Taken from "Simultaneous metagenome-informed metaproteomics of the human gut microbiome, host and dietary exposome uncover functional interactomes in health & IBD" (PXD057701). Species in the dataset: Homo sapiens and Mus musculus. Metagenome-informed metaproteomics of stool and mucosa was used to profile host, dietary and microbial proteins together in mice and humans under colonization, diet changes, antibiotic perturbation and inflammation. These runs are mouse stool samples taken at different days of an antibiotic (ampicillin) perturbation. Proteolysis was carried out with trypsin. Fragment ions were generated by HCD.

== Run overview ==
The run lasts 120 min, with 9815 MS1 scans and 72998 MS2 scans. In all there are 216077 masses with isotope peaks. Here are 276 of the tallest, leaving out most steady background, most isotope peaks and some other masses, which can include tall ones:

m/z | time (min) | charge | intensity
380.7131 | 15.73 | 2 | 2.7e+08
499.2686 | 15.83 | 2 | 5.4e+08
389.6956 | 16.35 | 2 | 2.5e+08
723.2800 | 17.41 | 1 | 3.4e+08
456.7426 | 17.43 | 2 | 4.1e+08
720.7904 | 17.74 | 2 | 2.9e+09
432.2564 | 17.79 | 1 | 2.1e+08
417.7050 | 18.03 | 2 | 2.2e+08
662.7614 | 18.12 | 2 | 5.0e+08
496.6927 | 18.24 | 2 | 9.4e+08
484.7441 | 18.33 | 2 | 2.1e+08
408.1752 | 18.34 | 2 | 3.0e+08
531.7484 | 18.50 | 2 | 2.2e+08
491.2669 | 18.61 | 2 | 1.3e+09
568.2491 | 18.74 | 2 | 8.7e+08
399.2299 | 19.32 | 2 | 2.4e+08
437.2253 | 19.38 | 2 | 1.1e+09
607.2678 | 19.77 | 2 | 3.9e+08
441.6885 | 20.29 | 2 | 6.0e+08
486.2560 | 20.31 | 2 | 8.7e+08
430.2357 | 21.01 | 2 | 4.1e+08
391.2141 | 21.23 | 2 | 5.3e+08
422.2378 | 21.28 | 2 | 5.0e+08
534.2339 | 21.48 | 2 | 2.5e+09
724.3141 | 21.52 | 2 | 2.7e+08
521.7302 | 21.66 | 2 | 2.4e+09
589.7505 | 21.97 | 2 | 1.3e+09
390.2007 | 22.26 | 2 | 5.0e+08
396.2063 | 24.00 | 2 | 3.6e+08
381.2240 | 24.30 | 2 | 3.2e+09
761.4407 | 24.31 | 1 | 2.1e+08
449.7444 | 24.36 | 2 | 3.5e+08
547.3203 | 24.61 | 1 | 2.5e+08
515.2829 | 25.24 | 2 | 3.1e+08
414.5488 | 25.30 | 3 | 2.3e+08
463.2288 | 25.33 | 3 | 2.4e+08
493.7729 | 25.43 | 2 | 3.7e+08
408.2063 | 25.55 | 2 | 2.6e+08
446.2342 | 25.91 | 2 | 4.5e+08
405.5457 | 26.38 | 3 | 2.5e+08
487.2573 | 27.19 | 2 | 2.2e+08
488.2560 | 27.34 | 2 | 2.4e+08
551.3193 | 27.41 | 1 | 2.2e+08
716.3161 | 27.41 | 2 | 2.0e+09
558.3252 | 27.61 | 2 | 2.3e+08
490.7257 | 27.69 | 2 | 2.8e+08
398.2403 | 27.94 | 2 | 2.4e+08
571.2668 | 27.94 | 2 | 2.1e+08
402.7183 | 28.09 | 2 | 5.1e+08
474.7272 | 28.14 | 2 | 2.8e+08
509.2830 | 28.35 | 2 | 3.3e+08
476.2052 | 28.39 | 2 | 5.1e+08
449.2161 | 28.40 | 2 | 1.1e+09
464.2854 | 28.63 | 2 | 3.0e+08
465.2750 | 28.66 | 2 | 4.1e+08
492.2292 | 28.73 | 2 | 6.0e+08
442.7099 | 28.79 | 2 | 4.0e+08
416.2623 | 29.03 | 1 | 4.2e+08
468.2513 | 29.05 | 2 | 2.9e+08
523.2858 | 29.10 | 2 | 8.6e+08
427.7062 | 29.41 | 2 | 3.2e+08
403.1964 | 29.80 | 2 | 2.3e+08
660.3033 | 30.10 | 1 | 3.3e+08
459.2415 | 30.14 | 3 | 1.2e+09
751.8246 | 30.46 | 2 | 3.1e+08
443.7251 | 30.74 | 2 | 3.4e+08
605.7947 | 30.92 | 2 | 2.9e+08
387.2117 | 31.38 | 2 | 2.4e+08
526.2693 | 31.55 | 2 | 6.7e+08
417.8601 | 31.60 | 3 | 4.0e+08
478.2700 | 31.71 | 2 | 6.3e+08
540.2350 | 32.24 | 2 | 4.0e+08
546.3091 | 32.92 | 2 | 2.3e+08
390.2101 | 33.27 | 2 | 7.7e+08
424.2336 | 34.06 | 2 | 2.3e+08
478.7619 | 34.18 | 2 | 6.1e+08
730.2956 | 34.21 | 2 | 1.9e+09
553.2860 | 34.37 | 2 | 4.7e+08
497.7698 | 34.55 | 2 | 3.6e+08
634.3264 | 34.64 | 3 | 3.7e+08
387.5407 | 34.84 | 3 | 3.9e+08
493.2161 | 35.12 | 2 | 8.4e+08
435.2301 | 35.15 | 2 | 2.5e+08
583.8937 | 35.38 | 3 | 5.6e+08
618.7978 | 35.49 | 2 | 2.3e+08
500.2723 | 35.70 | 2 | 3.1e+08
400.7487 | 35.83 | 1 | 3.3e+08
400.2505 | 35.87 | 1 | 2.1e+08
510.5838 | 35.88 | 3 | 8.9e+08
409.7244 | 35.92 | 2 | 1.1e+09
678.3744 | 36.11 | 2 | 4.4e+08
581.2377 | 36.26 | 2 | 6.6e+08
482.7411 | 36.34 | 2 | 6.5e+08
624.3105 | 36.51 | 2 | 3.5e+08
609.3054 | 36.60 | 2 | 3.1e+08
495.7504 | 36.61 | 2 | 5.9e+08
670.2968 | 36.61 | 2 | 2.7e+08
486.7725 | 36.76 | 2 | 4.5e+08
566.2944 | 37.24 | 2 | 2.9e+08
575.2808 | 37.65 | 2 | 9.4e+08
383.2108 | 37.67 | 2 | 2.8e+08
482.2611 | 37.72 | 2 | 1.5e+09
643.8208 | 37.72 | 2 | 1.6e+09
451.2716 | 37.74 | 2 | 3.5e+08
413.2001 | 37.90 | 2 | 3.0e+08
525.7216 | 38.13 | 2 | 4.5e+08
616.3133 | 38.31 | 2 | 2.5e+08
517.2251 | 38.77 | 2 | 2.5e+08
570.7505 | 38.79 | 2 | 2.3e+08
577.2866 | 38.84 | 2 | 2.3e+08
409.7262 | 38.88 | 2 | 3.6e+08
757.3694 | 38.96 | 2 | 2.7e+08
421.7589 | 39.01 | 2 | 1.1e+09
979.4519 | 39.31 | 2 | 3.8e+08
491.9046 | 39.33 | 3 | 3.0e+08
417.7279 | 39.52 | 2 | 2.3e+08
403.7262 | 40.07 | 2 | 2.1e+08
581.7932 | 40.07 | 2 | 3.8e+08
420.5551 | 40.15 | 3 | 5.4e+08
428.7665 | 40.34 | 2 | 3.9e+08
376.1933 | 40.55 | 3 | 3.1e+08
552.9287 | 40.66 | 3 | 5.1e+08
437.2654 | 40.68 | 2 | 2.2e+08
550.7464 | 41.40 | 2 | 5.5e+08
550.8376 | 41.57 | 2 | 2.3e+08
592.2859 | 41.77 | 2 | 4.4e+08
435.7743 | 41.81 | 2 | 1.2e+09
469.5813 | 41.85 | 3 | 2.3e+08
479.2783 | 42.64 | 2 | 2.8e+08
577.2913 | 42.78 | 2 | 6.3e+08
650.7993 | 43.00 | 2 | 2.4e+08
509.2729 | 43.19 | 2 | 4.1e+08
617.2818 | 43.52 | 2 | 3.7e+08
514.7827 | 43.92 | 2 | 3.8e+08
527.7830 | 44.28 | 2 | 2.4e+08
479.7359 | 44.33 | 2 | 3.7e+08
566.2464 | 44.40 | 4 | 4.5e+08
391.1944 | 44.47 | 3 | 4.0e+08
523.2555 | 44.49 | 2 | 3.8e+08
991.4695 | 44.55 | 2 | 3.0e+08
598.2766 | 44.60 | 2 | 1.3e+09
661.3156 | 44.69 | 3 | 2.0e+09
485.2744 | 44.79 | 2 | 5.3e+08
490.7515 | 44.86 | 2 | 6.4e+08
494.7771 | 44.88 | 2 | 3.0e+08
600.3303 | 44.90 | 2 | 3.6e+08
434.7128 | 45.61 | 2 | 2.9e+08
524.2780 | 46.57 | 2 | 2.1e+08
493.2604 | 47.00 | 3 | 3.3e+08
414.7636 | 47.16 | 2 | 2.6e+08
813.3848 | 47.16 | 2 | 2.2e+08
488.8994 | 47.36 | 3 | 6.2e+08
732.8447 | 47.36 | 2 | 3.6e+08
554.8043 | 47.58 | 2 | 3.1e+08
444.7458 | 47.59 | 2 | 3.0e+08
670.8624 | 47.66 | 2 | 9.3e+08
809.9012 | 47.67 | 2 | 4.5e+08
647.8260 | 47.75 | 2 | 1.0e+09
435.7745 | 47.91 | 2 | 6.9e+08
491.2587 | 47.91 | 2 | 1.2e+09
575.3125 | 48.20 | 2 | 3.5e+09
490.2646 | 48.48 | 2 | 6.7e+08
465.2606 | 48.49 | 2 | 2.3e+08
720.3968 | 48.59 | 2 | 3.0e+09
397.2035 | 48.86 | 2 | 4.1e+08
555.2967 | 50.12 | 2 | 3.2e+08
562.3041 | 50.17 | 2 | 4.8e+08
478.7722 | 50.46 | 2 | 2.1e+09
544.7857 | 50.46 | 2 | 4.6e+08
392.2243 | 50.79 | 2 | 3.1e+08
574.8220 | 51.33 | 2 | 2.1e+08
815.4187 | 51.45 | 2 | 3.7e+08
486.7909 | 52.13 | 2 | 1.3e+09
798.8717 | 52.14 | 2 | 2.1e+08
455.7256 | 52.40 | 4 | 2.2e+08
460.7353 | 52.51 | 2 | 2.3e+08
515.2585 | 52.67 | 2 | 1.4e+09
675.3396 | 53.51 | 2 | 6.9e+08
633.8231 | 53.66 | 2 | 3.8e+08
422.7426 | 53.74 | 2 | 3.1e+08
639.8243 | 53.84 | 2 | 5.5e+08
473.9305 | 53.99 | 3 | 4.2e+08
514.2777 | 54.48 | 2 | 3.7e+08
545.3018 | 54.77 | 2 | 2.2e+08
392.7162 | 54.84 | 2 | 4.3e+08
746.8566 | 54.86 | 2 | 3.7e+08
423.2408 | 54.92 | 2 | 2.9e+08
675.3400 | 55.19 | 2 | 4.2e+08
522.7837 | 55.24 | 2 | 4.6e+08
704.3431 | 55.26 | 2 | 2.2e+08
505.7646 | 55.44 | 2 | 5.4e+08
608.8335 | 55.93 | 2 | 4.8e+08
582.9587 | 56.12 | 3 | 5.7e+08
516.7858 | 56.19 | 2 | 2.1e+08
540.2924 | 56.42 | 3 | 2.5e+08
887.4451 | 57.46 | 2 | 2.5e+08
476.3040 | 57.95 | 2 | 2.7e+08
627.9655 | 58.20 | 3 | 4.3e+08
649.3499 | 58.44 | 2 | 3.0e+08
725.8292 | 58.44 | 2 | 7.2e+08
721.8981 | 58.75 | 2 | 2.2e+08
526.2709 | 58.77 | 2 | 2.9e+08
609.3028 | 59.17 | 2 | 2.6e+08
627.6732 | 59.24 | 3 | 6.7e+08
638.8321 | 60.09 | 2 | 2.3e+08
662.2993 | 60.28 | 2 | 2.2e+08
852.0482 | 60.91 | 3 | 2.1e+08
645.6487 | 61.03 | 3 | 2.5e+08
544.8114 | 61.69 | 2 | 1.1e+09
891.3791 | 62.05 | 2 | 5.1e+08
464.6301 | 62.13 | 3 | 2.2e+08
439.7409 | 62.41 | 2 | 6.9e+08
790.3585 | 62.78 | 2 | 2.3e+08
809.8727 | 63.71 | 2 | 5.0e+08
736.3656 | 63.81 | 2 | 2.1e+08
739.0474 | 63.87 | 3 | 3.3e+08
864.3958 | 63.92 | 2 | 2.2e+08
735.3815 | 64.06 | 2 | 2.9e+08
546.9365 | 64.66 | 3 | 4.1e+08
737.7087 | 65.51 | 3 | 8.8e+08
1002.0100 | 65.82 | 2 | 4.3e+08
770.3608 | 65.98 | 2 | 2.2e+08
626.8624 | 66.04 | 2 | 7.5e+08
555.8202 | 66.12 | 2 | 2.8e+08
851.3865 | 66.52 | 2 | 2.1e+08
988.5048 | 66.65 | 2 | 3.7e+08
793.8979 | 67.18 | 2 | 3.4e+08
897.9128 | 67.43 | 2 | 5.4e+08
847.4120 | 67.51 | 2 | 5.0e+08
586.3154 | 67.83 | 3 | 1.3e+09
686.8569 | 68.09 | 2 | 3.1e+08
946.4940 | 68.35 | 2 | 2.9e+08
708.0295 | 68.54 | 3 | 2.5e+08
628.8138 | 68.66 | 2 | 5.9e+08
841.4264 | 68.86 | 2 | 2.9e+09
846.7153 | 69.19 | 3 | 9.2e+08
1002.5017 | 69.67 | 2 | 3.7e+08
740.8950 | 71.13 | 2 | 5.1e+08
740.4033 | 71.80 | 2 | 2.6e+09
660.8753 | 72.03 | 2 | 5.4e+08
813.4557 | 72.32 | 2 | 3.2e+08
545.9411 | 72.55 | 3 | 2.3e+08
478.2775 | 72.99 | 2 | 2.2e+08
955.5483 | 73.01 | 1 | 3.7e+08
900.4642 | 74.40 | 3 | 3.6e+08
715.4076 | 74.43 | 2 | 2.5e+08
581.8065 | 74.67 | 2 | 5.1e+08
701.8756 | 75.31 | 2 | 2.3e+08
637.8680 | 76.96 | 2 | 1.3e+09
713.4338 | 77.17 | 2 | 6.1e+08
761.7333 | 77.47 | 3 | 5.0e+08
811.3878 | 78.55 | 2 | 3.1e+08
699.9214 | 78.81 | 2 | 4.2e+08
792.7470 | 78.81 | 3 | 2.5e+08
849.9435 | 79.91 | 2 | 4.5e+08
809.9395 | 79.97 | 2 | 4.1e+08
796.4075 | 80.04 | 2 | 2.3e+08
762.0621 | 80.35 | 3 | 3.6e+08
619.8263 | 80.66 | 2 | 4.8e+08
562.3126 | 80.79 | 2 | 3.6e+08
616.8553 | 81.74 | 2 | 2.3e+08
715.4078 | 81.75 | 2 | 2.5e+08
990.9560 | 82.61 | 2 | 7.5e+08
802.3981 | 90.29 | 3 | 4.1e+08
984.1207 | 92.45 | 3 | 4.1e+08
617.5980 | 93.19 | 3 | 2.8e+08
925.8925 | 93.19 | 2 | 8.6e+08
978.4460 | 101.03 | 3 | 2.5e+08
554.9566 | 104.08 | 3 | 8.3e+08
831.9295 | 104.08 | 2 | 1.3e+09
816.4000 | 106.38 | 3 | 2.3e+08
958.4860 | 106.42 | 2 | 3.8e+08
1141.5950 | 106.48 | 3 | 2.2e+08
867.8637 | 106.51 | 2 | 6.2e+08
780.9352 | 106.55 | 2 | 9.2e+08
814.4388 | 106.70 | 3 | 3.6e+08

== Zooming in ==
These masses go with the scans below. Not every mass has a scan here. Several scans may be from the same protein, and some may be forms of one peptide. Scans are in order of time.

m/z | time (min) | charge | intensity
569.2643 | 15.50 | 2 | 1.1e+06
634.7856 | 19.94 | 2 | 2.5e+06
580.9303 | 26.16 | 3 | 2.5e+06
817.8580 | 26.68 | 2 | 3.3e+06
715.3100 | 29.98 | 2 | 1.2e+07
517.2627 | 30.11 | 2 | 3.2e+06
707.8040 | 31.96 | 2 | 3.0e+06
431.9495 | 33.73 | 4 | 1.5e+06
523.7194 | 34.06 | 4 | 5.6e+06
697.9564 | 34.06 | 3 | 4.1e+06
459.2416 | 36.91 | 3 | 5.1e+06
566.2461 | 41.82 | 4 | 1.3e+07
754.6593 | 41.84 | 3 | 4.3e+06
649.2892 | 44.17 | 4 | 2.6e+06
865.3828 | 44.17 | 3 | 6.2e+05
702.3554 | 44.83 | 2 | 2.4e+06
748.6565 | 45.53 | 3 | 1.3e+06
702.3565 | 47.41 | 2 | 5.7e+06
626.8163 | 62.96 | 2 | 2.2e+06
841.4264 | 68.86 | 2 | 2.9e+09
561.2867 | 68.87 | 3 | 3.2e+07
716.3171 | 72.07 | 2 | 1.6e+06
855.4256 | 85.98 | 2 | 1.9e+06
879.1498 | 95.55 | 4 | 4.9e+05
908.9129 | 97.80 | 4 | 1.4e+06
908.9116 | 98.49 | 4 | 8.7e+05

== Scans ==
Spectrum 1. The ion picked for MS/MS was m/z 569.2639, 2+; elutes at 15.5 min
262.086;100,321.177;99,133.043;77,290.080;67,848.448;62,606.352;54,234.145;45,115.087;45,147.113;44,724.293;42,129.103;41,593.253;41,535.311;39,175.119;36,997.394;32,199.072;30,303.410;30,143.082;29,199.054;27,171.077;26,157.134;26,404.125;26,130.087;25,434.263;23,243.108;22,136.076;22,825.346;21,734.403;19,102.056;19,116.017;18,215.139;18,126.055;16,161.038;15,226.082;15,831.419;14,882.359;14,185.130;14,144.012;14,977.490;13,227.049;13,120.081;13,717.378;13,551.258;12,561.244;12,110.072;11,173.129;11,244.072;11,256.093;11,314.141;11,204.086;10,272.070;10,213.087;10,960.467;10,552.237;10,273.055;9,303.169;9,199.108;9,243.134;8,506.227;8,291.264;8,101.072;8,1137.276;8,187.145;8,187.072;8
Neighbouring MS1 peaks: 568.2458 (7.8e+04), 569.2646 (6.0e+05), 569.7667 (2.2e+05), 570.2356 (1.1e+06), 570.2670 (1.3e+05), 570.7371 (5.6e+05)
Fragment assignments:
101.072 → Q immonium
102.056 → E immonium
129.103 → y1-H2O
130.087 → y1-NH3
133.043 → a1
147.113 → y1
187.145 → internal-TI-CO
215.139 → internal-TI
234.145 → y2
243.108 → internal-NQ
262.086 → a2
272.070 → b2-H2O
290.080 → b2
303.169 → y3-H2O
321.177 → y3
404.125 → b3
434.263 → y4
535.311 → y5
606.352 → y6
717.378 → y7-NH3
734.403 → y7
831.419 → y8-NH3
848.448 → y8
960.467 → y9-NH3
977.490 → y9
Peptide call: C(cam)ENQATISSK [0.99]
Protein: Albumin (Alb, P07724, Mus musculus)

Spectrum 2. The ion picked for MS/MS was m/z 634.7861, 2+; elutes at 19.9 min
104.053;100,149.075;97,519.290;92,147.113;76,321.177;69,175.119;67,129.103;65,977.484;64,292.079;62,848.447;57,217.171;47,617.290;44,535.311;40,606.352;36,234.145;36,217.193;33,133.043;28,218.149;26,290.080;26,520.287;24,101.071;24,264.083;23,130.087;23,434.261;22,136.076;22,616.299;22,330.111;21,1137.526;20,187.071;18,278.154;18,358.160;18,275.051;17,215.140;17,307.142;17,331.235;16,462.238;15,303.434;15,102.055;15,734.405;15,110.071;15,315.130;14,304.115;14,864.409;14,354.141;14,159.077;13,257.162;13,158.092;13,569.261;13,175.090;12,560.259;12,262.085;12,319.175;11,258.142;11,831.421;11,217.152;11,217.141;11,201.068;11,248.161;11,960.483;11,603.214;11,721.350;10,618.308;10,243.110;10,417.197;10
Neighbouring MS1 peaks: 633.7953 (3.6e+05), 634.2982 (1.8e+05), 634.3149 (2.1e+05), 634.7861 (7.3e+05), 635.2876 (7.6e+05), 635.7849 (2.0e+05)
Against scan 1, the neutral mass is about 131.04 Da heavier. Recurring here: that scan's y2, y3, y4, y5, y6, y7, y8 and y9.
Fragment assignments:
101.071 → Q immonium
102.055 → E immonium
104.053 → M immonium
129.103 → y1-H2O
130.087 → y1-NH3
133.043 → C(cam) immonium
147.113 → y1
234.145 → y2
264.083 → a2
292.079 → b2
321.177 → y3
434.261 → y4
535.311 → y5
560.259 → y10-H2O^2
569.261 → y10^2
606.352 → y6
734.405 → y7
831.421 → y8-NH3
848.447 → y8
977.484 → y9
1137.526 → y10
Peptide call: MC(cam)ENQATISSK [0.99]
Protein: Albumin (Alb, P07724, Mus musculus)

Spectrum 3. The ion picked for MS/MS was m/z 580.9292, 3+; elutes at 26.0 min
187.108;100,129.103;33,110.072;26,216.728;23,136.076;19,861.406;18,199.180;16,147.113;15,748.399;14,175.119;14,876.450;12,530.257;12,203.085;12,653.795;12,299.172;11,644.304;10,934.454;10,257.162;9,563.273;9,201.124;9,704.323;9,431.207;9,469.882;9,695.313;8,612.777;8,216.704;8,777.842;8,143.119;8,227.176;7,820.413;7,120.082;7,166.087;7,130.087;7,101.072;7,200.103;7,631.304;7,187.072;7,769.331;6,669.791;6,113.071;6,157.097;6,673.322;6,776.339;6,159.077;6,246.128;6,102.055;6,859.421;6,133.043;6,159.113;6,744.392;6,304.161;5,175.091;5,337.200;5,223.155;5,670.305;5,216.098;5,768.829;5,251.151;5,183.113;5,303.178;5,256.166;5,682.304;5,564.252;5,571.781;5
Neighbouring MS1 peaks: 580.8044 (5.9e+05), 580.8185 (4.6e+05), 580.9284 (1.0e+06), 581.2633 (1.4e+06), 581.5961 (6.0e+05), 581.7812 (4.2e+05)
Fragment assignments:
102.055 → E immonium
110.072 → H immonium
133.043 → C(cam) immonium
183.113 → b2-NH3
187.108 → y2
337.200 → b3
653.795 → b11^2
695.313 → b12-H2O^2
704.323 → b12^2
768.829 → b13-H2O^2
769.331 → b13-NH3^2
777.842 → b13^2
Peptide call: KAHC(cam)LSEVEHDTM(ox)PA [0.65]
Protein: Albumin (Alb, P07724, Mus musculus), if the peptide is right

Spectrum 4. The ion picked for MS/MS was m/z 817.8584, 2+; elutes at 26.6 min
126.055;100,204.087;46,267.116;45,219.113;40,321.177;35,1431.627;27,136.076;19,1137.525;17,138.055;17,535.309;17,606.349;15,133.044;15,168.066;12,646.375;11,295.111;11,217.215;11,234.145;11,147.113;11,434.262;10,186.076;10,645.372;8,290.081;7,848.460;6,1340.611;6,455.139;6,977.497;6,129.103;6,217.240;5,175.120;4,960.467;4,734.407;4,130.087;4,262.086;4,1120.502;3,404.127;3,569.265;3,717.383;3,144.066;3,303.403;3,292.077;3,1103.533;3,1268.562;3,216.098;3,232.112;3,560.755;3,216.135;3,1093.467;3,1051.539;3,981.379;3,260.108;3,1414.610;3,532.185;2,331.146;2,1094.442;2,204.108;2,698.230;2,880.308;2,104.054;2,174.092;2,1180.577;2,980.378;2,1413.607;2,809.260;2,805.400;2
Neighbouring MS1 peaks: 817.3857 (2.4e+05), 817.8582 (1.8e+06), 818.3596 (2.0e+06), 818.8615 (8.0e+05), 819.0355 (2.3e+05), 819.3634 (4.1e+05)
Fragment assignments:
104.054 → M immonium
129.103 → y1-H2O
130.087 → y1-NH3
133.044 → C(cam) immonium
136.076 → Y immonium
138.055 → oxonium HexNAc fragment
144.066 → oxonium HexNAc fragment
147.113 → y1
168.066 → oxonium HexNAc-2H2O
186.076 → oxonium HexNAc-H2O
204.087 → oxonium HexNAc
216.135 → y2-H2O
234.145 → y2
262.086 → internal-C(cam)E-CO
267.116 → a2
290.081 → internal-C(cam)E
292.077 → internal-MC(cam)
295.111 → b2
321.177 → y3
404.127 → internal-C(cam)EN
434.262 → y4
455.139 → b3
532.185 → internal-C(cam)ENQ
535.309 → y5
560.755 → y10-NH3^2
569.265 → y10^2
606.349 → y6
698.230 → b5
717.383 → y7-NH3
734.407 → y7
809.260 → b6-NH3
960.467 → y9-NH3
977.497 → y9
1094.442 → b9-NH3
1120.502 → y10-NH3
1137.525 → y10
1268.562 → y11
1431.627 → Y0
Peptide call: YMC(cam)ENQATISSK and O-linked sugar of composition HexNAc1 (+203.079 Da), position not fixed by the fragments [0.90]
Protein: Albumin (Alb, P07724, Mus musculus)

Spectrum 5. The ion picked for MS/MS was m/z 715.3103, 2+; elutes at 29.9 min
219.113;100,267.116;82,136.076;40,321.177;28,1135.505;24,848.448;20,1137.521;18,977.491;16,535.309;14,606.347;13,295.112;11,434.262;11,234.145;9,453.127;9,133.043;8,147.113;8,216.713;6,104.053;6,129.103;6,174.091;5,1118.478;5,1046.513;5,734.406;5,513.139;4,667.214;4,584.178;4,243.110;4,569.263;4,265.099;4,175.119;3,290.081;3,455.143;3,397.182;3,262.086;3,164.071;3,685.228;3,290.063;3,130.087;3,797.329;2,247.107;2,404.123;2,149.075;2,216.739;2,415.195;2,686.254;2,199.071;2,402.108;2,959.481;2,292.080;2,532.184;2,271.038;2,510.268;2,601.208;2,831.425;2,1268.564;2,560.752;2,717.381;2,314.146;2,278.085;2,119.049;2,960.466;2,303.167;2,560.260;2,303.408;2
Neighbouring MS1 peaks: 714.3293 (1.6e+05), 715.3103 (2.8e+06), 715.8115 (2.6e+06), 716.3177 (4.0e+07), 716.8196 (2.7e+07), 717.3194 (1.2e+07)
Fragment assignments: none made
Peptide call: no peptide assigned

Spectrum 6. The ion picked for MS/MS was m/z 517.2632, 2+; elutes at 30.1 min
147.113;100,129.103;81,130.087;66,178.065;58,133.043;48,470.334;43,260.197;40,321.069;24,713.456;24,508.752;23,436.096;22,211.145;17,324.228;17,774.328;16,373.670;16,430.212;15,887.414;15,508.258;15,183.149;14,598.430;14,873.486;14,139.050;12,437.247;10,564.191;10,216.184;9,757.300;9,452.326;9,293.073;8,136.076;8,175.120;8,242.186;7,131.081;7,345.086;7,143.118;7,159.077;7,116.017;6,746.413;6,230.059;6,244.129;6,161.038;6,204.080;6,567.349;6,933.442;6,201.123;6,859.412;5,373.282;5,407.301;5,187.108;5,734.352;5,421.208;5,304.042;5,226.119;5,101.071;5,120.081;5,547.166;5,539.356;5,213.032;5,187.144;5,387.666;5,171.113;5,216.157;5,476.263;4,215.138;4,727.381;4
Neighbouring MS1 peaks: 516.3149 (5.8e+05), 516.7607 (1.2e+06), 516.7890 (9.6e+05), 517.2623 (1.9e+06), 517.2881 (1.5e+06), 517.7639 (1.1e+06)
Fragment assignments:
129.103 → y1-H2O
130.087 → y1-NH3
133.043 → a1
147.113 → y1
183.149 → internal-PL-CO
211.145 → internal-PL
242.186 → y2-H2O
244.129 → internal-DK
260.197 → y2
293.073 → a2
321.069 → b2
324.228 → internal-PLL
373.282 → y3
387.666 → b6^2
436.096 → b3
437.247 → y7^2
452.326 → y4-H2O
470.334 → y4
508.258 → precursor-H2O^2
508.752 → precursor-NH3^2
547.166 → b4-NH3
564.191 → b4
598.430 → y5
713.456 → y6
757.300 → b6-NH3
774.328 → b6
859.412 → a7
873.486 → y7
887.414 → b7
Peptide call: C(cam)C(cam)DKPLLK [0.99]
Protein: Albumin (Alb, P07724, Mus musculus)

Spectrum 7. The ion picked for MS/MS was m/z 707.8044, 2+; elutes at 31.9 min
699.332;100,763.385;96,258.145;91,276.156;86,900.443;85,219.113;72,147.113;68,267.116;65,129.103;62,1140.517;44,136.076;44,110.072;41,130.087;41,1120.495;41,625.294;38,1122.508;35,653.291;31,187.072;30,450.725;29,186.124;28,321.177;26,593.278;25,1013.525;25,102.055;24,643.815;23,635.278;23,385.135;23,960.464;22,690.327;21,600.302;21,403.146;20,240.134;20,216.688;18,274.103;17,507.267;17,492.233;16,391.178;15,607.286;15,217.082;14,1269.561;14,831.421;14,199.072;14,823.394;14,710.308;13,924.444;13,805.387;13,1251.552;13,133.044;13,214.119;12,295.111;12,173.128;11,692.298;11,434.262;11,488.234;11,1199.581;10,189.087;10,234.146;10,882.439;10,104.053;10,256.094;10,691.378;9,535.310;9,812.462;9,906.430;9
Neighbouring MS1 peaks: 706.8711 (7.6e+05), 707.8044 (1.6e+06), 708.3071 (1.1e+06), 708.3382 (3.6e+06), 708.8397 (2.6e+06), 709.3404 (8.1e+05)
Fragment assignments:
102.055 → E immonium
104.053 → M immonium
129.103 → y1-H2O
130.087 → y1-NH3
133.044 → C(cam) immonium
136.076 → Y immonium
147.113 → y1
234.146 → y2
267.116 → a2
295.111 → b2
321.177 → y3
434.262 → y4
535.310 → y5
831.421 → y8
960.464 → y9
1120.495 → y10
Peptide call: YMC(cam)EN(-nh3)QATISSK [0.45]; alternatively YMC(cam)ENQ(-nh3)ATISSK [0.25]
The fragments leave the site open.
Protein: Albumin (Alb, P07724, Mus musculus), if the peptide is right

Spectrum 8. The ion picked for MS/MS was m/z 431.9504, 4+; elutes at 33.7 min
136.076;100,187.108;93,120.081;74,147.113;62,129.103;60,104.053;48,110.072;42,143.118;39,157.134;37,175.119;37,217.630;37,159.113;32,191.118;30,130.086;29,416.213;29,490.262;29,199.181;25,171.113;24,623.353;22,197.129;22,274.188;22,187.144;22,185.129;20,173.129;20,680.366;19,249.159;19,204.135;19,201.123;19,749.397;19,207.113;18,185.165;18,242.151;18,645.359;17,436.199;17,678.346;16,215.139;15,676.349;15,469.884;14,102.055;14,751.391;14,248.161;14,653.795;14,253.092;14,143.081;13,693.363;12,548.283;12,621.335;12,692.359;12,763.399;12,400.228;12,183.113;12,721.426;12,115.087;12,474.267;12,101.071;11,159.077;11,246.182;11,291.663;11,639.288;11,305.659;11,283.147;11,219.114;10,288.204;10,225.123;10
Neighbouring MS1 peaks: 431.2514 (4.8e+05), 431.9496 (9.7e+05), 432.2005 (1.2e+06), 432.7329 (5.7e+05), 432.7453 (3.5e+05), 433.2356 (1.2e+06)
Fragment assignments:
102.055 → E immonium
104.053 → M immonium
110.072 → H immonium
183.113 → b2-NH3
187.108 → y2
305.659 → b5^2
436.199 → b11^3
469.884 → b12^3
653.795 → b11^2
Peptide call: KAHC(cam)LSEVEHDTMPA [0.55]
Protein: Albumin (Alb, P07724, Mus musculus), if the peptide is right

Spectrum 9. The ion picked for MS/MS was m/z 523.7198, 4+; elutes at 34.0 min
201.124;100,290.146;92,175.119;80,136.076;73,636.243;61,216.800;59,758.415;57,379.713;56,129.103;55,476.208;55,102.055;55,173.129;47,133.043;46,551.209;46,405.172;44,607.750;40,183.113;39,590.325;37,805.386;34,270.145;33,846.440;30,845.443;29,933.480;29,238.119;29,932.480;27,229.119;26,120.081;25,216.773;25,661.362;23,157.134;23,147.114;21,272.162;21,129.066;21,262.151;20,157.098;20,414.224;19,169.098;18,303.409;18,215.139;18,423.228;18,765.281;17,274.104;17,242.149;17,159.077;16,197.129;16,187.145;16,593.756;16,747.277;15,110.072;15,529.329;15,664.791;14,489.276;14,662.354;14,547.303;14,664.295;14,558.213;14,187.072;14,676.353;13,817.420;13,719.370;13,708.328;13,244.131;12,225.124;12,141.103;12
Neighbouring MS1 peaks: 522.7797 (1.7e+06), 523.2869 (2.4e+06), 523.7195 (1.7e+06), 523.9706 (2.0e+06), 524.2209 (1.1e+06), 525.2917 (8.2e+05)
Fragment assignments:
102.055 → E immonium
110.072 → H immonium
133.043 → C(cam) immonium
175.119 → y1
290.146 → y2
405.172 → y3
476.208 → y4
551.209 → b9^2
607.750 → b10^2
636.243 → y5
664.295 → b11^2
664.791 → b11^2 iso1
747.277 → y6-H2O
765.281 → y6
Peptide call: VN(deam)KEC(cam)C(cam)HGDLLEC(cam)ADDR [0.95]
Protein: Albumin (Alb, P07724, Mus musculus)

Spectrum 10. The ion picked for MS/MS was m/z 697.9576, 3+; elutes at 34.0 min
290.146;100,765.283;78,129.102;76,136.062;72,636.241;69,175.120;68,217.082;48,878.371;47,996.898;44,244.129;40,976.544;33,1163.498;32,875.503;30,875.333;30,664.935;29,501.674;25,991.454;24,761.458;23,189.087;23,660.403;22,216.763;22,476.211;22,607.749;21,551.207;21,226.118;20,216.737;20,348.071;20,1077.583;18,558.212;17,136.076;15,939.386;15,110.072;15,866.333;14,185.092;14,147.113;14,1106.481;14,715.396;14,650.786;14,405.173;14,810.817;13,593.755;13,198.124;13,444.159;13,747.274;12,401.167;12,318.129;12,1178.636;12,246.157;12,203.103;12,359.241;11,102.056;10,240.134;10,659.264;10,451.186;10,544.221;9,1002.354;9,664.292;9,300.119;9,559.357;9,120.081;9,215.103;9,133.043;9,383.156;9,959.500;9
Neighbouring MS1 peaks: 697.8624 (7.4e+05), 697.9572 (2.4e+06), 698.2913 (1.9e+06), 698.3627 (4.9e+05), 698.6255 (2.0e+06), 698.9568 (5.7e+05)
The same neutral mass as scan 9, in a different charge state and at about the same time. The peaks in common include that scan's b10^2, b11^2, y1, y2, y3, y4, y5 and y6.
Fragment assignments:
102.056 → E immonium
110.072 → H immonium
133.043 → C(cam) immonium
175.120 → y1
215.103 → b2
244.129 → internal-N(deam)K
290.146 → y2
405.173 → y3
476.211 → y4
551.207 → b9^2
607.749 → b10^2
636.241 → y5
650.786 → y11^2
664.292 → b11^2
664.935 → y16^3
747.274 → y6-H2O
765.283 → y6
810.817 → y13^2
866.333 → y14-H2O^2
875.333 → y14^2
878.371 → y7
939.386 → y15^2
991.454 → y8
996.898 → y16^2
1106.481 → y9
1163.498 → y10
Peptide call: VN(deam)KEC(cam)C(cam)HGDLLEC(cam)ADDR [0.99]
Protein: Albumin (Alb, P07724, Mus musculus)

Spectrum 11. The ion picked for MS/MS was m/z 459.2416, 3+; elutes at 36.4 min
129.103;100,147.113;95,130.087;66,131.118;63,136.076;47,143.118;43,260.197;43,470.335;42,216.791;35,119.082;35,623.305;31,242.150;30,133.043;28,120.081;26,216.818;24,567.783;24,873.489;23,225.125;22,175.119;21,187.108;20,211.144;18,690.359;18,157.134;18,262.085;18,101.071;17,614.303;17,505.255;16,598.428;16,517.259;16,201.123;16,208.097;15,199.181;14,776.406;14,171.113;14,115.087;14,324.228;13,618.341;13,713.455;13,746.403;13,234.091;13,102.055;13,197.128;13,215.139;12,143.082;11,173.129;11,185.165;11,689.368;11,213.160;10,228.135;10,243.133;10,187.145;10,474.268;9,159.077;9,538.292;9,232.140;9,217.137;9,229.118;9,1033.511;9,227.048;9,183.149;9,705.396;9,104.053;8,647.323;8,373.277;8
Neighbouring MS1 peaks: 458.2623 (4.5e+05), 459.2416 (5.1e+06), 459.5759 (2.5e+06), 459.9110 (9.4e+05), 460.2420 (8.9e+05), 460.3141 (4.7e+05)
Against scan 6, the neutral mass is about 342.19 Da heavier. Shared peaks include that scan's y1, y2, y3, y4, y5, y6 and y7.
Fragment assignments:
101.071 → Q immonium
129.103 → y1-H2O
130.087 → y1-NH3
133.043 → C(cam) immonium
147.113 → y1
187.145 → y3^2
225.125 → b2-NH3
242.150 → b2
260.197 → y2
324.228 → internal-PLL
373.277 → y3
470.335 → y4
517.259 → y8^2
567.783 → y9^2
598.428 → y5
623.305 → y10-NH3^2
713.455 → y6
873.489 → y7
1033.511 → y8
Peptide call: LQTC(cam)C(cam)DKPLLK [0.99]
Protein: Albumin (Alb, P07724, Mus musculus)

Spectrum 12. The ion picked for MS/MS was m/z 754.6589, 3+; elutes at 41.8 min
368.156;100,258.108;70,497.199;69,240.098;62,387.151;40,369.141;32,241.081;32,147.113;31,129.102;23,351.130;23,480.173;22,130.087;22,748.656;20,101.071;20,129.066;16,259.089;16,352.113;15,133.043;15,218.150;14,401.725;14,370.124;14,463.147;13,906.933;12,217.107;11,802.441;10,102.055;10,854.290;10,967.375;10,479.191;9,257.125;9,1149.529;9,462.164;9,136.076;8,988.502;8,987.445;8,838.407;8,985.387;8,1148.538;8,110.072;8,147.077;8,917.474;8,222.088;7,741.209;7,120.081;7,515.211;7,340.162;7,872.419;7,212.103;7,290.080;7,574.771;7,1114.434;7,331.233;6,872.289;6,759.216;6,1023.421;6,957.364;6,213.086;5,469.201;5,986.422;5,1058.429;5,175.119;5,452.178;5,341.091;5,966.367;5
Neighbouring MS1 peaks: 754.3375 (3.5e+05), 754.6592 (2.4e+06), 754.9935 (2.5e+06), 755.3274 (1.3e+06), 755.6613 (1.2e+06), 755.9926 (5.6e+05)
Fragment assignments:
102.055 → a1
110.072 → H immonium
129.102 → y1-H2O
130.087 → y1-NH3
133.043 → C(cam) immonium
147.113 → y1
218.150 → y2
290.080 → b2
331.233 → y3
401.725 → y7^2
574.771 → y10^2
741.209 → b6-H2O
748.656 → precursor-H2O^3
759.216 → b6
802.441 → y7
838.407 → y15^2
854.290 → b7-H2O
906.933 → y16^2
917.474 → y8
957.364 → b16-H2O^2
966.367 → b16^2
967.375 → b8-H2O
985.387 → b8
988.502 → y9
1058.429 → b18^2
1114.434 → b9
1148.538 → y10
Peptide call: EC(cam)C(cam)HGDLLEC(cam)ADDRAELAK [0.99]
Protein: Albumin (Alb, P07724, Mus musculus)

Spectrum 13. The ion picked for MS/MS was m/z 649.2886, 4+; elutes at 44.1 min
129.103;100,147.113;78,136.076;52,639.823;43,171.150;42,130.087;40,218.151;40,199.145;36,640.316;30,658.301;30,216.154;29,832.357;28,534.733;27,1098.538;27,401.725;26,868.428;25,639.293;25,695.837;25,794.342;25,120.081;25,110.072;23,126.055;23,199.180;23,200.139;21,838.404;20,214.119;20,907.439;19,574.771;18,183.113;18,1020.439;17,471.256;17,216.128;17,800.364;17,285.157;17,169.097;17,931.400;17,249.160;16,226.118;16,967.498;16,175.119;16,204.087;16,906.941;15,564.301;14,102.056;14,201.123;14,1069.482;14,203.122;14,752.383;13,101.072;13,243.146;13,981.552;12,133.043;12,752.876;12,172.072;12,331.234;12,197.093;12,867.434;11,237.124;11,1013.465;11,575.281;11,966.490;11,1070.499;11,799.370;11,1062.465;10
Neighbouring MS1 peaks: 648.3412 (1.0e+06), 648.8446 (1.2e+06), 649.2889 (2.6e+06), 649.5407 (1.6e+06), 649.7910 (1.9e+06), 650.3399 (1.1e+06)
Compared with scan 12, the neutral mass is about 332.17 Da heavier. Shared peaks include scan 12's y1, y2, y3, y7^2, y10^2, y15^2 and y16^2.
Fragment assignments:
102.056 → E immonium
110.072 → H immonium
129.103 → y1-H2O
130.087 → y1-NH3
133.043 → C(cam) immonium
147.113 → y1
197.093 → b2-NH3
200.139 → y2-H2O
201.123 → y2-NH3
214.119 → b2
218.151 → y2
331.234 → y3
401.725 → y7^2
471.256 → b4
574.771 → y10^2
639.293 → y11^2
695.837 → y12^2
752.383 → y13^2
794.342 → y20^3
832.357 → y21^3
838.404 → y15^2
906.941 → y16^2
907.439 → y16^2 iso1
Peptide call: VNKEC(cam)C(triox)HGDLLEC(cam)ADDRAELAK [0.90]
Protein: Albumin (Alb, P07724, Mus musculus)

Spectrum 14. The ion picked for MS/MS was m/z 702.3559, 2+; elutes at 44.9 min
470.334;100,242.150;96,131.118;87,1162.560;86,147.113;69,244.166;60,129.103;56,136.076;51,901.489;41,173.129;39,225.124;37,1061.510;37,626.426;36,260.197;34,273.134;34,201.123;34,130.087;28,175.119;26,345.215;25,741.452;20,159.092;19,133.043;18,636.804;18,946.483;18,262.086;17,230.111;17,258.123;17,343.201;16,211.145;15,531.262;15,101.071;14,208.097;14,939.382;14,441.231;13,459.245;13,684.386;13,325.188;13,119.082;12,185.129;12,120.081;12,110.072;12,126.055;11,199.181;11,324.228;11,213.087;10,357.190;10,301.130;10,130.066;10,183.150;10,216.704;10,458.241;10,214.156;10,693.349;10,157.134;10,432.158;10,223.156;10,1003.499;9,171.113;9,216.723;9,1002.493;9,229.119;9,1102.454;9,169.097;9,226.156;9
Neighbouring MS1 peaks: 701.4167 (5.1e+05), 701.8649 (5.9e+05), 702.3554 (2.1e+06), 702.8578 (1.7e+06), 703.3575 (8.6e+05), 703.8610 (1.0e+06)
Relative to scan 11, the neutral mass is about 27.99 Da heavier. The peaks in common include scan 11's b2, y1, y2 and y4. Moved by the same mass, divided by the ion's charge: scan 11's y5 to 626.426, y6 to 741.452, y7 to 901.489, y8 to 1061.510, y8^2 to 531.262.
Fragment assignments:
101.071 → Q immonium
129.103 → y1-H2O
130.087 → y1-NH3
133.043 → C(cam) immonium
147.113 → y1
183.150 → internal-PL-CO
211.145 → internal-PL
214.156 → a2
225.124 → b2-NH3
242.150 → b2
260.197 → y2
262.086 → internal-TC(cam)
324.228 → internal-PLL
325.188 → b3-H2O
343.201 → b3
432.158 → internal-C(cam)DK(fo)
470.334 → y4
531.262 → y8^2
626.426 → y5
636.804 → y10-H2O^2
693.349 → precursor-H2O^2
741.452 → y6
901.489 → y7
1061.510 → y8
1162.560 → y9
Peptide call: LQTC(cam)C(cam)DK(fo)PLLK [0.90]
Protein: Albumin (Alb, P07724, Mus musculus)

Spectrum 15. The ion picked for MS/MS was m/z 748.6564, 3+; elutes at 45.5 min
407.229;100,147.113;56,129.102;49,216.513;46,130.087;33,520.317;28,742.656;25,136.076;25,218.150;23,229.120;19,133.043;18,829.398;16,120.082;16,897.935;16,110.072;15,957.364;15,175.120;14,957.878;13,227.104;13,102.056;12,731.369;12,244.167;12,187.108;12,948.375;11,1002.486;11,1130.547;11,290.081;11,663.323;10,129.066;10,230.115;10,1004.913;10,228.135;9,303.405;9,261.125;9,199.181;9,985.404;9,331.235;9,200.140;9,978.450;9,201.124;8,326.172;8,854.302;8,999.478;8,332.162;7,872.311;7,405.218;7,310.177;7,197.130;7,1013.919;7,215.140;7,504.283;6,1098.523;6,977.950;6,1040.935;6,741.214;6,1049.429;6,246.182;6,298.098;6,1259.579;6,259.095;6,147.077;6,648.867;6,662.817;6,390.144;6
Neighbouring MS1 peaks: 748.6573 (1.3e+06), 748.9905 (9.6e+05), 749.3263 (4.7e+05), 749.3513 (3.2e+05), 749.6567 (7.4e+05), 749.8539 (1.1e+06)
Fragment assignments:
102.056 → a1
110.072 → H immonium
129.102 → y1-H2O
130.087 → y1-NH3
133.043 → C(cam) immonium
147.113 → y1
200.140 → y2-H2O
201.124 → y2-NH3
218.150 → y2
290.081 → b2
331.235 → y3
741.214 → b6-H2O
742.656 → precursor-H2O^3
829.398 → y15^2
854.302 → b7-H2O
872.311 → b7
897.935 → y16^2
948.375 → b16-H2O^2
957.364 → b16^2
977.950 → y17^2
978.450 → y17^2 iso1
985.404 → b8
1004.913 → b17-H2O^2
1013.919 → b17^2
1040.935 → b18-NH3^2
1049.429 → b18^2
1130.547 → y10
1259.579 → y11
Peptide call: EC(cam)C(cam)HGDLLEC(cam)AD(-h2o)DRAELAK [0.35]; alternatively EC(cam)C(cam)HGDLLEC(cam)ADD(-h2o)RAELAK [0.35]; alternatively EC(cam)C(cam)HGDLLEC(cam)ADDRAE(-h2o)LAK [0.15]
The fragments leave the site open.
Protein: Albumin (Alb, P07724, Mus musculus)

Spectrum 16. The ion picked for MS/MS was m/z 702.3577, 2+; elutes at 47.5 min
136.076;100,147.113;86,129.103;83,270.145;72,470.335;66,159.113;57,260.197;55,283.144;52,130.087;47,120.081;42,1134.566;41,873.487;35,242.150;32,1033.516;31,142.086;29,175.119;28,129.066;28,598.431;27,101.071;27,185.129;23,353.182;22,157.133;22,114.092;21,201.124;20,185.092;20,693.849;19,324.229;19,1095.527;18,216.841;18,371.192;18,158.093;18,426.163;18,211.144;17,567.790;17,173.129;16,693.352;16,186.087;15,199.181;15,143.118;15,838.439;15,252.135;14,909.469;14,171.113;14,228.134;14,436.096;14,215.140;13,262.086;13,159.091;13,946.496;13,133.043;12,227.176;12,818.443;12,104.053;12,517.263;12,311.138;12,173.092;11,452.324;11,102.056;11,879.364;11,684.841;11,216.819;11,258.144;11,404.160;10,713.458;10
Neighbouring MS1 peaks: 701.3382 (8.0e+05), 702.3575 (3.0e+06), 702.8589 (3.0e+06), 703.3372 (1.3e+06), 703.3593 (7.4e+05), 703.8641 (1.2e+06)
Same precursor as scan 14, but 3 min later. A modification may sit on another residue here, which would move the fragments between the two sites. Shared peaks include that scan's y1, y2 and y4.
Fragment assignments:
101.071 → Q immonium
114.092 → a1
129.103 → y1-H2O
130.087 → y1-NH3
133.043 → C(cam) immonium
142.086 → b1
147.113 → y1
199.181 → internal-LL-CO
211.144 → internal-PL
227.176 → internal-LL
242.150 → a2
252.135 → b2-H2O
260.197 → y2
262.086 → internal-TC(cam)
270.145 → b2
324.229 → internal-PLL
353.182 → b3-H2O
371.192 → b3
404.160 → internal-C(cam)DK
436.096 → internal-C(cam)C(cam)D
452.324 → y4-H2O
470.335 → y4
517.263 → y8^2
567.790 → y9^2
598.431 → y5
693.352 → precursor-H2O^2
693.849 → precursor-NH3^2
713.458 → y6
873.487 → y7
1033.516 → y8
1134.566 → y9
Peptide call: (fo)-LQTC(cam)C(cam)DKPLLK [0.90]
Protein: Albumin (Alb, P07724, Mus musculus)

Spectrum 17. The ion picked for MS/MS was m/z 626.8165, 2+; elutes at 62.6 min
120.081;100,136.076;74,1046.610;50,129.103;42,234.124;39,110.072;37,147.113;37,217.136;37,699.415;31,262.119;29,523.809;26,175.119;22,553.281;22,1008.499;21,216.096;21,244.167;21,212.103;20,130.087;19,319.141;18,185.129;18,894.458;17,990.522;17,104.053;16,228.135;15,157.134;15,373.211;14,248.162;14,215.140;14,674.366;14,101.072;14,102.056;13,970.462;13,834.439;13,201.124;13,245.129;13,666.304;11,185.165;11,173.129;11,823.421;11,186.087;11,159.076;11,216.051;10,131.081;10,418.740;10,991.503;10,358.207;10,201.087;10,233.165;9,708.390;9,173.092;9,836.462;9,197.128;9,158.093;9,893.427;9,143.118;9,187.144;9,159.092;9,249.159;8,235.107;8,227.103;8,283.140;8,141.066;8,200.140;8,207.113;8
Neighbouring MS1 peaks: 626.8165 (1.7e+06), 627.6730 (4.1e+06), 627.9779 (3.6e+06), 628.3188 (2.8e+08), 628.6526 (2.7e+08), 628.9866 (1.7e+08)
Fragment assignments:
102.056 → E immonium
120.081 → F immonium
129.103 → y1-H2O
130.087 → y1-NH3
147.113 → y1
217.136 → a2
245.129 → b2
248.162 → y2
283.140 → internal-PNA
553.281 → y10^2
708.390 → y6
823.421 → y7
894.458 → y8
1008.499 → y9
Peptide call: FPNADFAEITK [0.99]
Protein: Albumin (Alb, P07724, Mus musculus)

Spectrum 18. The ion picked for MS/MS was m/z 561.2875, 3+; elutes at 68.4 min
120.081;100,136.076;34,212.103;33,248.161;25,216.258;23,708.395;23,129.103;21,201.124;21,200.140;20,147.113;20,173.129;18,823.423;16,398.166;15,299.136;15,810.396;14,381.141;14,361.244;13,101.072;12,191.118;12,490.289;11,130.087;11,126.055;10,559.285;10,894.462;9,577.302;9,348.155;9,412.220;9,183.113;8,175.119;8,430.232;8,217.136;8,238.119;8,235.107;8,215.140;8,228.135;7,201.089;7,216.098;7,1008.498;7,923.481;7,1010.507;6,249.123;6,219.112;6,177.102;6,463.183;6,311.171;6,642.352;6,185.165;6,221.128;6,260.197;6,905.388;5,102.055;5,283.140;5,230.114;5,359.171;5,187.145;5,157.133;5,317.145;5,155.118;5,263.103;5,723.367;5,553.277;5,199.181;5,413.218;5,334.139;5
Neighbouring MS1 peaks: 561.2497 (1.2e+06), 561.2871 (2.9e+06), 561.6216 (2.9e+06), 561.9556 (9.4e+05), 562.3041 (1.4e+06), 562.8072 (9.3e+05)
Against scan 17, this peptide measures about 429.22 Da heavier. Shared peaks include that scan's y1, y2, y6, y7, y8, y9 and y10^2.
Fragment assignments:
101.072 → Q immonium
102.055 → E immonium
120.081 → F immonium
129.103 → y1-H2O
130.087 → y1-NH3
147.113 → y1
173.129 → a2
183.113 → b2-H2O
187.145 → internal-IT-CO
191.118 → internal-FA-CO
201.089 → internal-AE
201.124 → b2
212.103 → internal-PN
215.140 → internal-IT
216.098 → internal-SQ
219.112 → internal-FA
221.128 → internal-TF-CO
230.114 → internal-QT
235.107 → internal-DF-CO
248.161 → y2
249.123 → internal-TF
263.103 → internal-DF
283.140 → internal-PNA
299.136 → internal-SQT-H2O
311.171 → b3-H2O
317.145 → internal-SQT
334.139 → internal-ADF
348.155 → internal-FAE
359.171 → internal-FPN
361.244 → y3
398.166 → internal-PNAD
412.220 → y7^2
430.232 → b4
463.183 → internal-DFAE
490.289 → y4
553.277 → y10^2
559.285 → b5-H2O
577.302 → b5
708.395 → y6
823.423 → y7
894.462 → y8
1008.498 → y9
Peptide call: LSQTFPNADFAEITK [0.99]
Protein: Albumin (Alb, P07724, Mus musculus)

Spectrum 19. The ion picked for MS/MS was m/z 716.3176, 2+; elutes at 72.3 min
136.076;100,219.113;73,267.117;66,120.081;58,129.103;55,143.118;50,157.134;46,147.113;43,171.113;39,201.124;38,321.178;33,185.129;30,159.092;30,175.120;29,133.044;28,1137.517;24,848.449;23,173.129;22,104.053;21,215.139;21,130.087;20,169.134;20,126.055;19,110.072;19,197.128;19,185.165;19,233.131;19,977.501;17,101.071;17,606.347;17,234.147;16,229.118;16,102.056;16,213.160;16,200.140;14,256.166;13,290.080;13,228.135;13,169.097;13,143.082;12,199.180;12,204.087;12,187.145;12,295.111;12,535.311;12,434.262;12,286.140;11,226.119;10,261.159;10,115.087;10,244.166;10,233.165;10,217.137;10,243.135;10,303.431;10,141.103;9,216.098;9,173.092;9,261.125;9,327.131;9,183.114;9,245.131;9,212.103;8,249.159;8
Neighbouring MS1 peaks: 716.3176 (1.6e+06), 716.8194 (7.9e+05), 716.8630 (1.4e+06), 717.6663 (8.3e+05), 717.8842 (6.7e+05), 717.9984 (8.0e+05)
Compared with scan 2, this peptide measures about 163.06 Da heavier. Shared peaks include scan 2's y2, y3, y4, y5, y6, y8, y9 and y10.
Fragment assignments:
101.071 → Q immonium
102.056 → E immonium
104.053 → M immonium
129.103 → y1-H2O
130.087 → y1-NH3
133.044 → C(cam) immonium
136.076 → Y immonium
147.113 → y1
234.147 → y2
267.117 → a2
295.111 → b2
321.178 → y3
434.262 → y4
535.311 → y5
606.347 → y6
848.449 → y8
977.501 → y9
1137.517 → y10
Peptide call: YMC(cam)ENQATISSK [0.99]
Protein: Albumin (Alb, P07724, Mus musculus)

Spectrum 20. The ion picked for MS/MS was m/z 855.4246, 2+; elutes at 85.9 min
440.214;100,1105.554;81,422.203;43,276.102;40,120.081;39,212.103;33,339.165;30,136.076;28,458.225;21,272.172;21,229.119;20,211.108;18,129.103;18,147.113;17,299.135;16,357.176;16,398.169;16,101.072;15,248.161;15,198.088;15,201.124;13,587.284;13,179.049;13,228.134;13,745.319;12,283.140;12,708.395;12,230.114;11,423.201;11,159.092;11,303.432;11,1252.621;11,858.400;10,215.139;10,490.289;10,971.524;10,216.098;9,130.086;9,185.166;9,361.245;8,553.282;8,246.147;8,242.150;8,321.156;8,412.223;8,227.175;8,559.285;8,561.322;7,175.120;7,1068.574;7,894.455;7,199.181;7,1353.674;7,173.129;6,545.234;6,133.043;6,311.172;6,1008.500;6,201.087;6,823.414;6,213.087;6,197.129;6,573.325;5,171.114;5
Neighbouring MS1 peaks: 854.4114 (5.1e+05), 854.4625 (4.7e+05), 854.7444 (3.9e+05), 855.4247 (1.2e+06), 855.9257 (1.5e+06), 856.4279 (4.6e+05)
Against scan 18, the neutral mass is about 27.99 Da heavier. The peaks in common include scan 18's y2, y3, y4, y6, y7, y8, y9 and y10^2. Moved by the same mass: that scan's b2 to 229.119, b4 to 458.225.
Fragment assignments:
101.072 → Q immonium
120.081 → F immonium
129.103 → y1-H2O
130.086 → y1-NH3
147.113 → y1
197.129 → internal-IT-H2O
198.088 → internal-SQ-H2O
201.087 → internal-AE
201.124 → a2
211.108 → b2-H2O
212.103 → internal-PN
215.139 → internal-IT
216.098 → internal-SQ
229.119 → b2
230.114 → internal-QT
248.161 → y2
283.140 → internal-PNA
339.165 → b3-H2O
357.176 → b3
361.245 → y3
398.169 → internal-PNAD
440.214 → b4-H2O
458.225 → b4
490.289 → y4
545.234 → internal-PNADF
553.282 → y10^2
561.322 → y5
587.284 → b5-H2O
708.395 → y6
823.414 → y7
894.455 → y8
1008.500 → y9
1105.554 → y10
1252.621 → y11
1353.674 → y12
Peptide call: (fo)-LSQTFPNADFAEITK [0.70]; alternatively LS(fo)QTFPNADFAEITK [0.20]
The fragments leave the site open.
Protein: Albumin (Alb, P07724, Mus musculus)

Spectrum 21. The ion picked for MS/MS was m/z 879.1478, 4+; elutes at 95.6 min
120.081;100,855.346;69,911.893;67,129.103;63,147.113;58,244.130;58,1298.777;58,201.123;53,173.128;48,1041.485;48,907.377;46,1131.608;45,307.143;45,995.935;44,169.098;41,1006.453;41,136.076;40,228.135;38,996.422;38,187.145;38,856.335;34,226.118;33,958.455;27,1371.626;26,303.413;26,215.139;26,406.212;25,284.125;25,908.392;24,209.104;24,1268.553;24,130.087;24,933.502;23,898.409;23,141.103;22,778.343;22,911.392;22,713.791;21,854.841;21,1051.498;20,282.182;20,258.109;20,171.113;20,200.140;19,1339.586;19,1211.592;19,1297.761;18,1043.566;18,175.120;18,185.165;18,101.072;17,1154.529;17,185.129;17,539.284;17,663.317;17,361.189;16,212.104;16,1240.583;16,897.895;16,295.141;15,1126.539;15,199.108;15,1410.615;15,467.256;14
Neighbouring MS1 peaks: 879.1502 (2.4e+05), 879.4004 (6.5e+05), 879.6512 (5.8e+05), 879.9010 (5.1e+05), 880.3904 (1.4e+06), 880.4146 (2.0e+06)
Fragment assignments:
101.072 → Q immonium
120.081 → F immonium
129.103 → y1-H2O
130.087 → y1-NH3
147.113 → y1
209.104 → b2
258.109 → internal-AAD
282.182 → internal-LPA
284.125 → internal-PAD
307.143 → y2
406.212 → y3
539.284 → internal-PAIAAD
663.317 → y5
713.791 → b12^2
778.343 → y6
855.346 → b15^2
907.377 → y7
908.392 → b8-H2O
911.893 → b16^2
995.935 → b18^2
1006.453 → y8
1268.553 → y10
1339.586 → y11
1410.615 → y12
Peptide call: AHC(cam)LSEVEHDTM(ox)PADLPAIAADFVEDQEVC(cam)K [0.99]
Protein: Albumin (Alb, P07724, Mus musculus)

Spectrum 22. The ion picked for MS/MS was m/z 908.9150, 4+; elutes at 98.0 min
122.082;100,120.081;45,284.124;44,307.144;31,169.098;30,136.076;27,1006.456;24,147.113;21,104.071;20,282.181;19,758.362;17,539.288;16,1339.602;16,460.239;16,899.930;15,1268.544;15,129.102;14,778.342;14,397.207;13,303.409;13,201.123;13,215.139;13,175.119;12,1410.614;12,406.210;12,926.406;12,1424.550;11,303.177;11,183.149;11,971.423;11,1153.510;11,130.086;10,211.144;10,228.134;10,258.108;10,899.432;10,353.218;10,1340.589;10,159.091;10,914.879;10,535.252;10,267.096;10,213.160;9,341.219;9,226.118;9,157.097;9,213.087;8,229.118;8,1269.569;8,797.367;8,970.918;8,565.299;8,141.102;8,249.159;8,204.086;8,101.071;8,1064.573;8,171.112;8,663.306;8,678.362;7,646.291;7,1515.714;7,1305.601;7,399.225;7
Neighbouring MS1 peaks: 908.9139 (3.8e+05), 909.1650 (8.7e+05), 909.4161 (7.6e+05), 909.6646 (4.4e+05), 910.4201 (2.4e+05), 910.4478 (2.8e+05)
Fragment assignments:
101.071 → Q immonium
120.081 → F immonium
129.102 → y1-H2O
130.086 → y1-NH3
147.113 → y1
258.108 → internal-AAD
282.181 → internal-LPA
284.124 → internal-PAD
307.144 → y2
353.218 → internal-PAIA
397.207 → internal-PADL
406.210 → y3
535.252 → y4
565.299 → internal-PADLPA
646.291 → y5-NH3
663.306 → y5
778.342 → y6
914.879 → b16^2
971.423 → b17^2
1006.456 → y8
1153.510 → y9
1268.544 → y10
1305.601 → b24-NH3^2
1339.602 → y11
1410.614 → y12
Peptide call: KAHC(triox)LSEVEHDTM(ox)PADLPAIAADFVEDQEVC(cam)K [0.25]
Protein: Albumin (Alb, P07724, Mus musculus), if the peptide is right

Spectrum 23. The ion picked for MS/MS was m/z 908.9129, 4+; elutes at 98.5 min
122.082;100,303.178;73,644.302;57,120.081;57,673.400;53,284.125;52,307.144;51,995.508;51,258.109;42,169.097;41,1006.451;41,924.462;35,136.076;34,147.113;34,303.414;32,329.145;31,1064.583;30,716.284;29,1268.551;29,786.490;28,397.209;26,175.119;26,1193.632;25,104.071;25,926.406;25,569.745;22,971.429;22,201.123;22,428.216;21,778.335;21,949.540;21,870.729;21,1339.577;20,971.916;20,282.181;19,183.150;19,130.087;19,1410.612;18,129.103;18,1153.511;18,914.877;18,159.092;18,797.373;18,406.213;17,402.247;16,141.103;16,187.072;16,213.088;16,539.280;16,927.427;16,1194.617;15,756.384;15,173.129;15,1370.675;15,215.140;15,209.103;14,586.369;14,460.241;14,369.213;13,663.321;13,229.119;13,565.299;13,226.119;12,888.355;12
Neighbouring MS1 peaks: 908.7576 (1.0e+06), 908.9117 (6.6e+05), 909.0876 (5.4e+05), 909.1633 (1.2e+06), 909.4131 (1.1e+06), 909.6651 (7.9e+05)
Fragment assignments:
120.081 → F immonium
129.103 → y1-H2O
130.087 → y1-NH3
147.113 → y1
258.109 → internal-AAD
282.181 → internal-LPA
284.125 → internal-PAD
307.144 → y2
397.209 → internal-PADL
406.213 → y3
539.280 → internal-PAIAAD
565.299 → internal-PADLPA
663.321 → y5
778.335 → y6
914.877 → b16^2
971.429 → b17^2
1006.451 → y8
1153.511 → y9
1268.551 → y10
1339.577 → y11
1410.612 → y12
Peptide call: KAHC(triox)LSEVEHDTM(ox)PADLPAIAADFVEDQEVC(cam)K [0.25]
Protein: Albumin (Alb, P07724, Mus musculus), if the peptide is right

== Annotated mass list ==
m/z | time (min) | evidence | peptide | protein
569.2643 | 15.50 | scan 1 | C(cam)ENQATISSK | Alb
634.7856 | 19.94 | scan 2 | MC(cam)ENQATISSK | Alb
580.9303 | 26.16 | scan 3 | KAHC(cam)LSEVEHDTM(ox)PA (uncertain) | Alb, if the peptide is right
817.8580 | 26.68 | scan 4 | YMC(cam)ENQATISSK with O-linked sugar of composition HexNAc1 (+203.079 Da) (unlocalised) | Alb
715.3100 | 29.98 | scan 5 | unknown | -
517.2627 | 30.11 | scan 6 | C(cam)C(cam)DKPLLK | Alb
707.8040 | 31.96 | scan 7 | YMC(cam)EN(-nh3)QATISSK (only a guess) | Alb, if the peptide is right
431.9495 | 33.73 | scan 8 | KAHC(cam)LSEVEHDTMPA (uncertain) | Alb, if the peptide is right
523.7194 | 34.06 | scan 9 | VN(deam)KEC(cam)C(cam)HGDLLEC(cam)ADDR | Alb
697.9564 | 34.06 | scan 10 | VN(deam)KEC(cam)C(cam)HGDLLEC(cam)ADDR | Alb
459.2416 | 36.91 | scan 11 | LQTC(cam)C(cam)DKPLLK | Alb
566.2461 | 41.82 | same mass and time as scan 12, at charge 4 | EC(cam)C(cam)HGDLLEC(cam)ADDRAELAK | Alb
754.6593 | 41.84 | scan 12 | EC(cam)C(cam)HGDLLEC(cam)ADDRAELAK | Alb
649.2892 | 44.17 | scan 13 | VNKEC(cam)C(triox)HGDLLEC(cam)ADDRAELAK | Alb
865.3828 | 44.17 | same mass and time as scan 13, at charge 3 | VNKEC(cam)C(triox)HGDLLEC(cam)ADDRAELAK | Alb
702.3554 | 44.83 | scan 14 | LQTC(cam)C(cam)DK(fo)PLLK | Alb
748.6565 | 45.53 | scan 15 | EC(cam)C(cam)HGDLLEC(cam)AD(-h2o)DRAELAK (site uncertain) | Alb
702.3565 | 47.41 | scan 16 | (fo)-LQTC(cam)C(cam)DKPLLK | Alb
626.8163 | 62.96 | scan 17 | FPNADFAEITK | Alb
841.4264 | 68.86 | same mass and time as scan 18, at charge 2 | LSQTFPNADFAEITK | Alb
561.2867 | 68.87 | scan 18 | LSQTFPNADFAEITK | Alb
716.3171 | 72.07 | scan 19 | YMC(cam)ENQATISSK | Alb
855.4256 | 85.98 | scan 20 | (fo)-LSQTFPNADFAEITK (site uncertain) | Alb
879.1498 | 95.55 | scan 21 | AHC(cam)LSEVEHDTM(ox)PADLPAIAADFVEDQEVC(cam)K | Alb
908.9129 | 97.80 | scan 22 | KAHC(triox)LSEVEHDTM(ox)PADLPAIAADFVEDQEVC(cam)K (only a guess) | Alb, if the peptide is right
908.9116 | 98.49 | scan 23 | KAHC(triox)LSEVEHDTM(ox)PADLPAIAADFVEDQEVC(cam)K (only a guess) | Alb, if the peptide is right

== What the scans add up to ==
- Scans 1, 2, 4, 6, 9, 10, 11, 12, 13, 14, 15, 16, 17, 18, 19, 20 and 21: 11 peptides of Albumin (Alb, P07724, Mus musculus). These scans cover residues 243-257, 265-309 and 311-341 of its 608 residues. Scans 3, 7, 8, 22 and 23 may belong here too.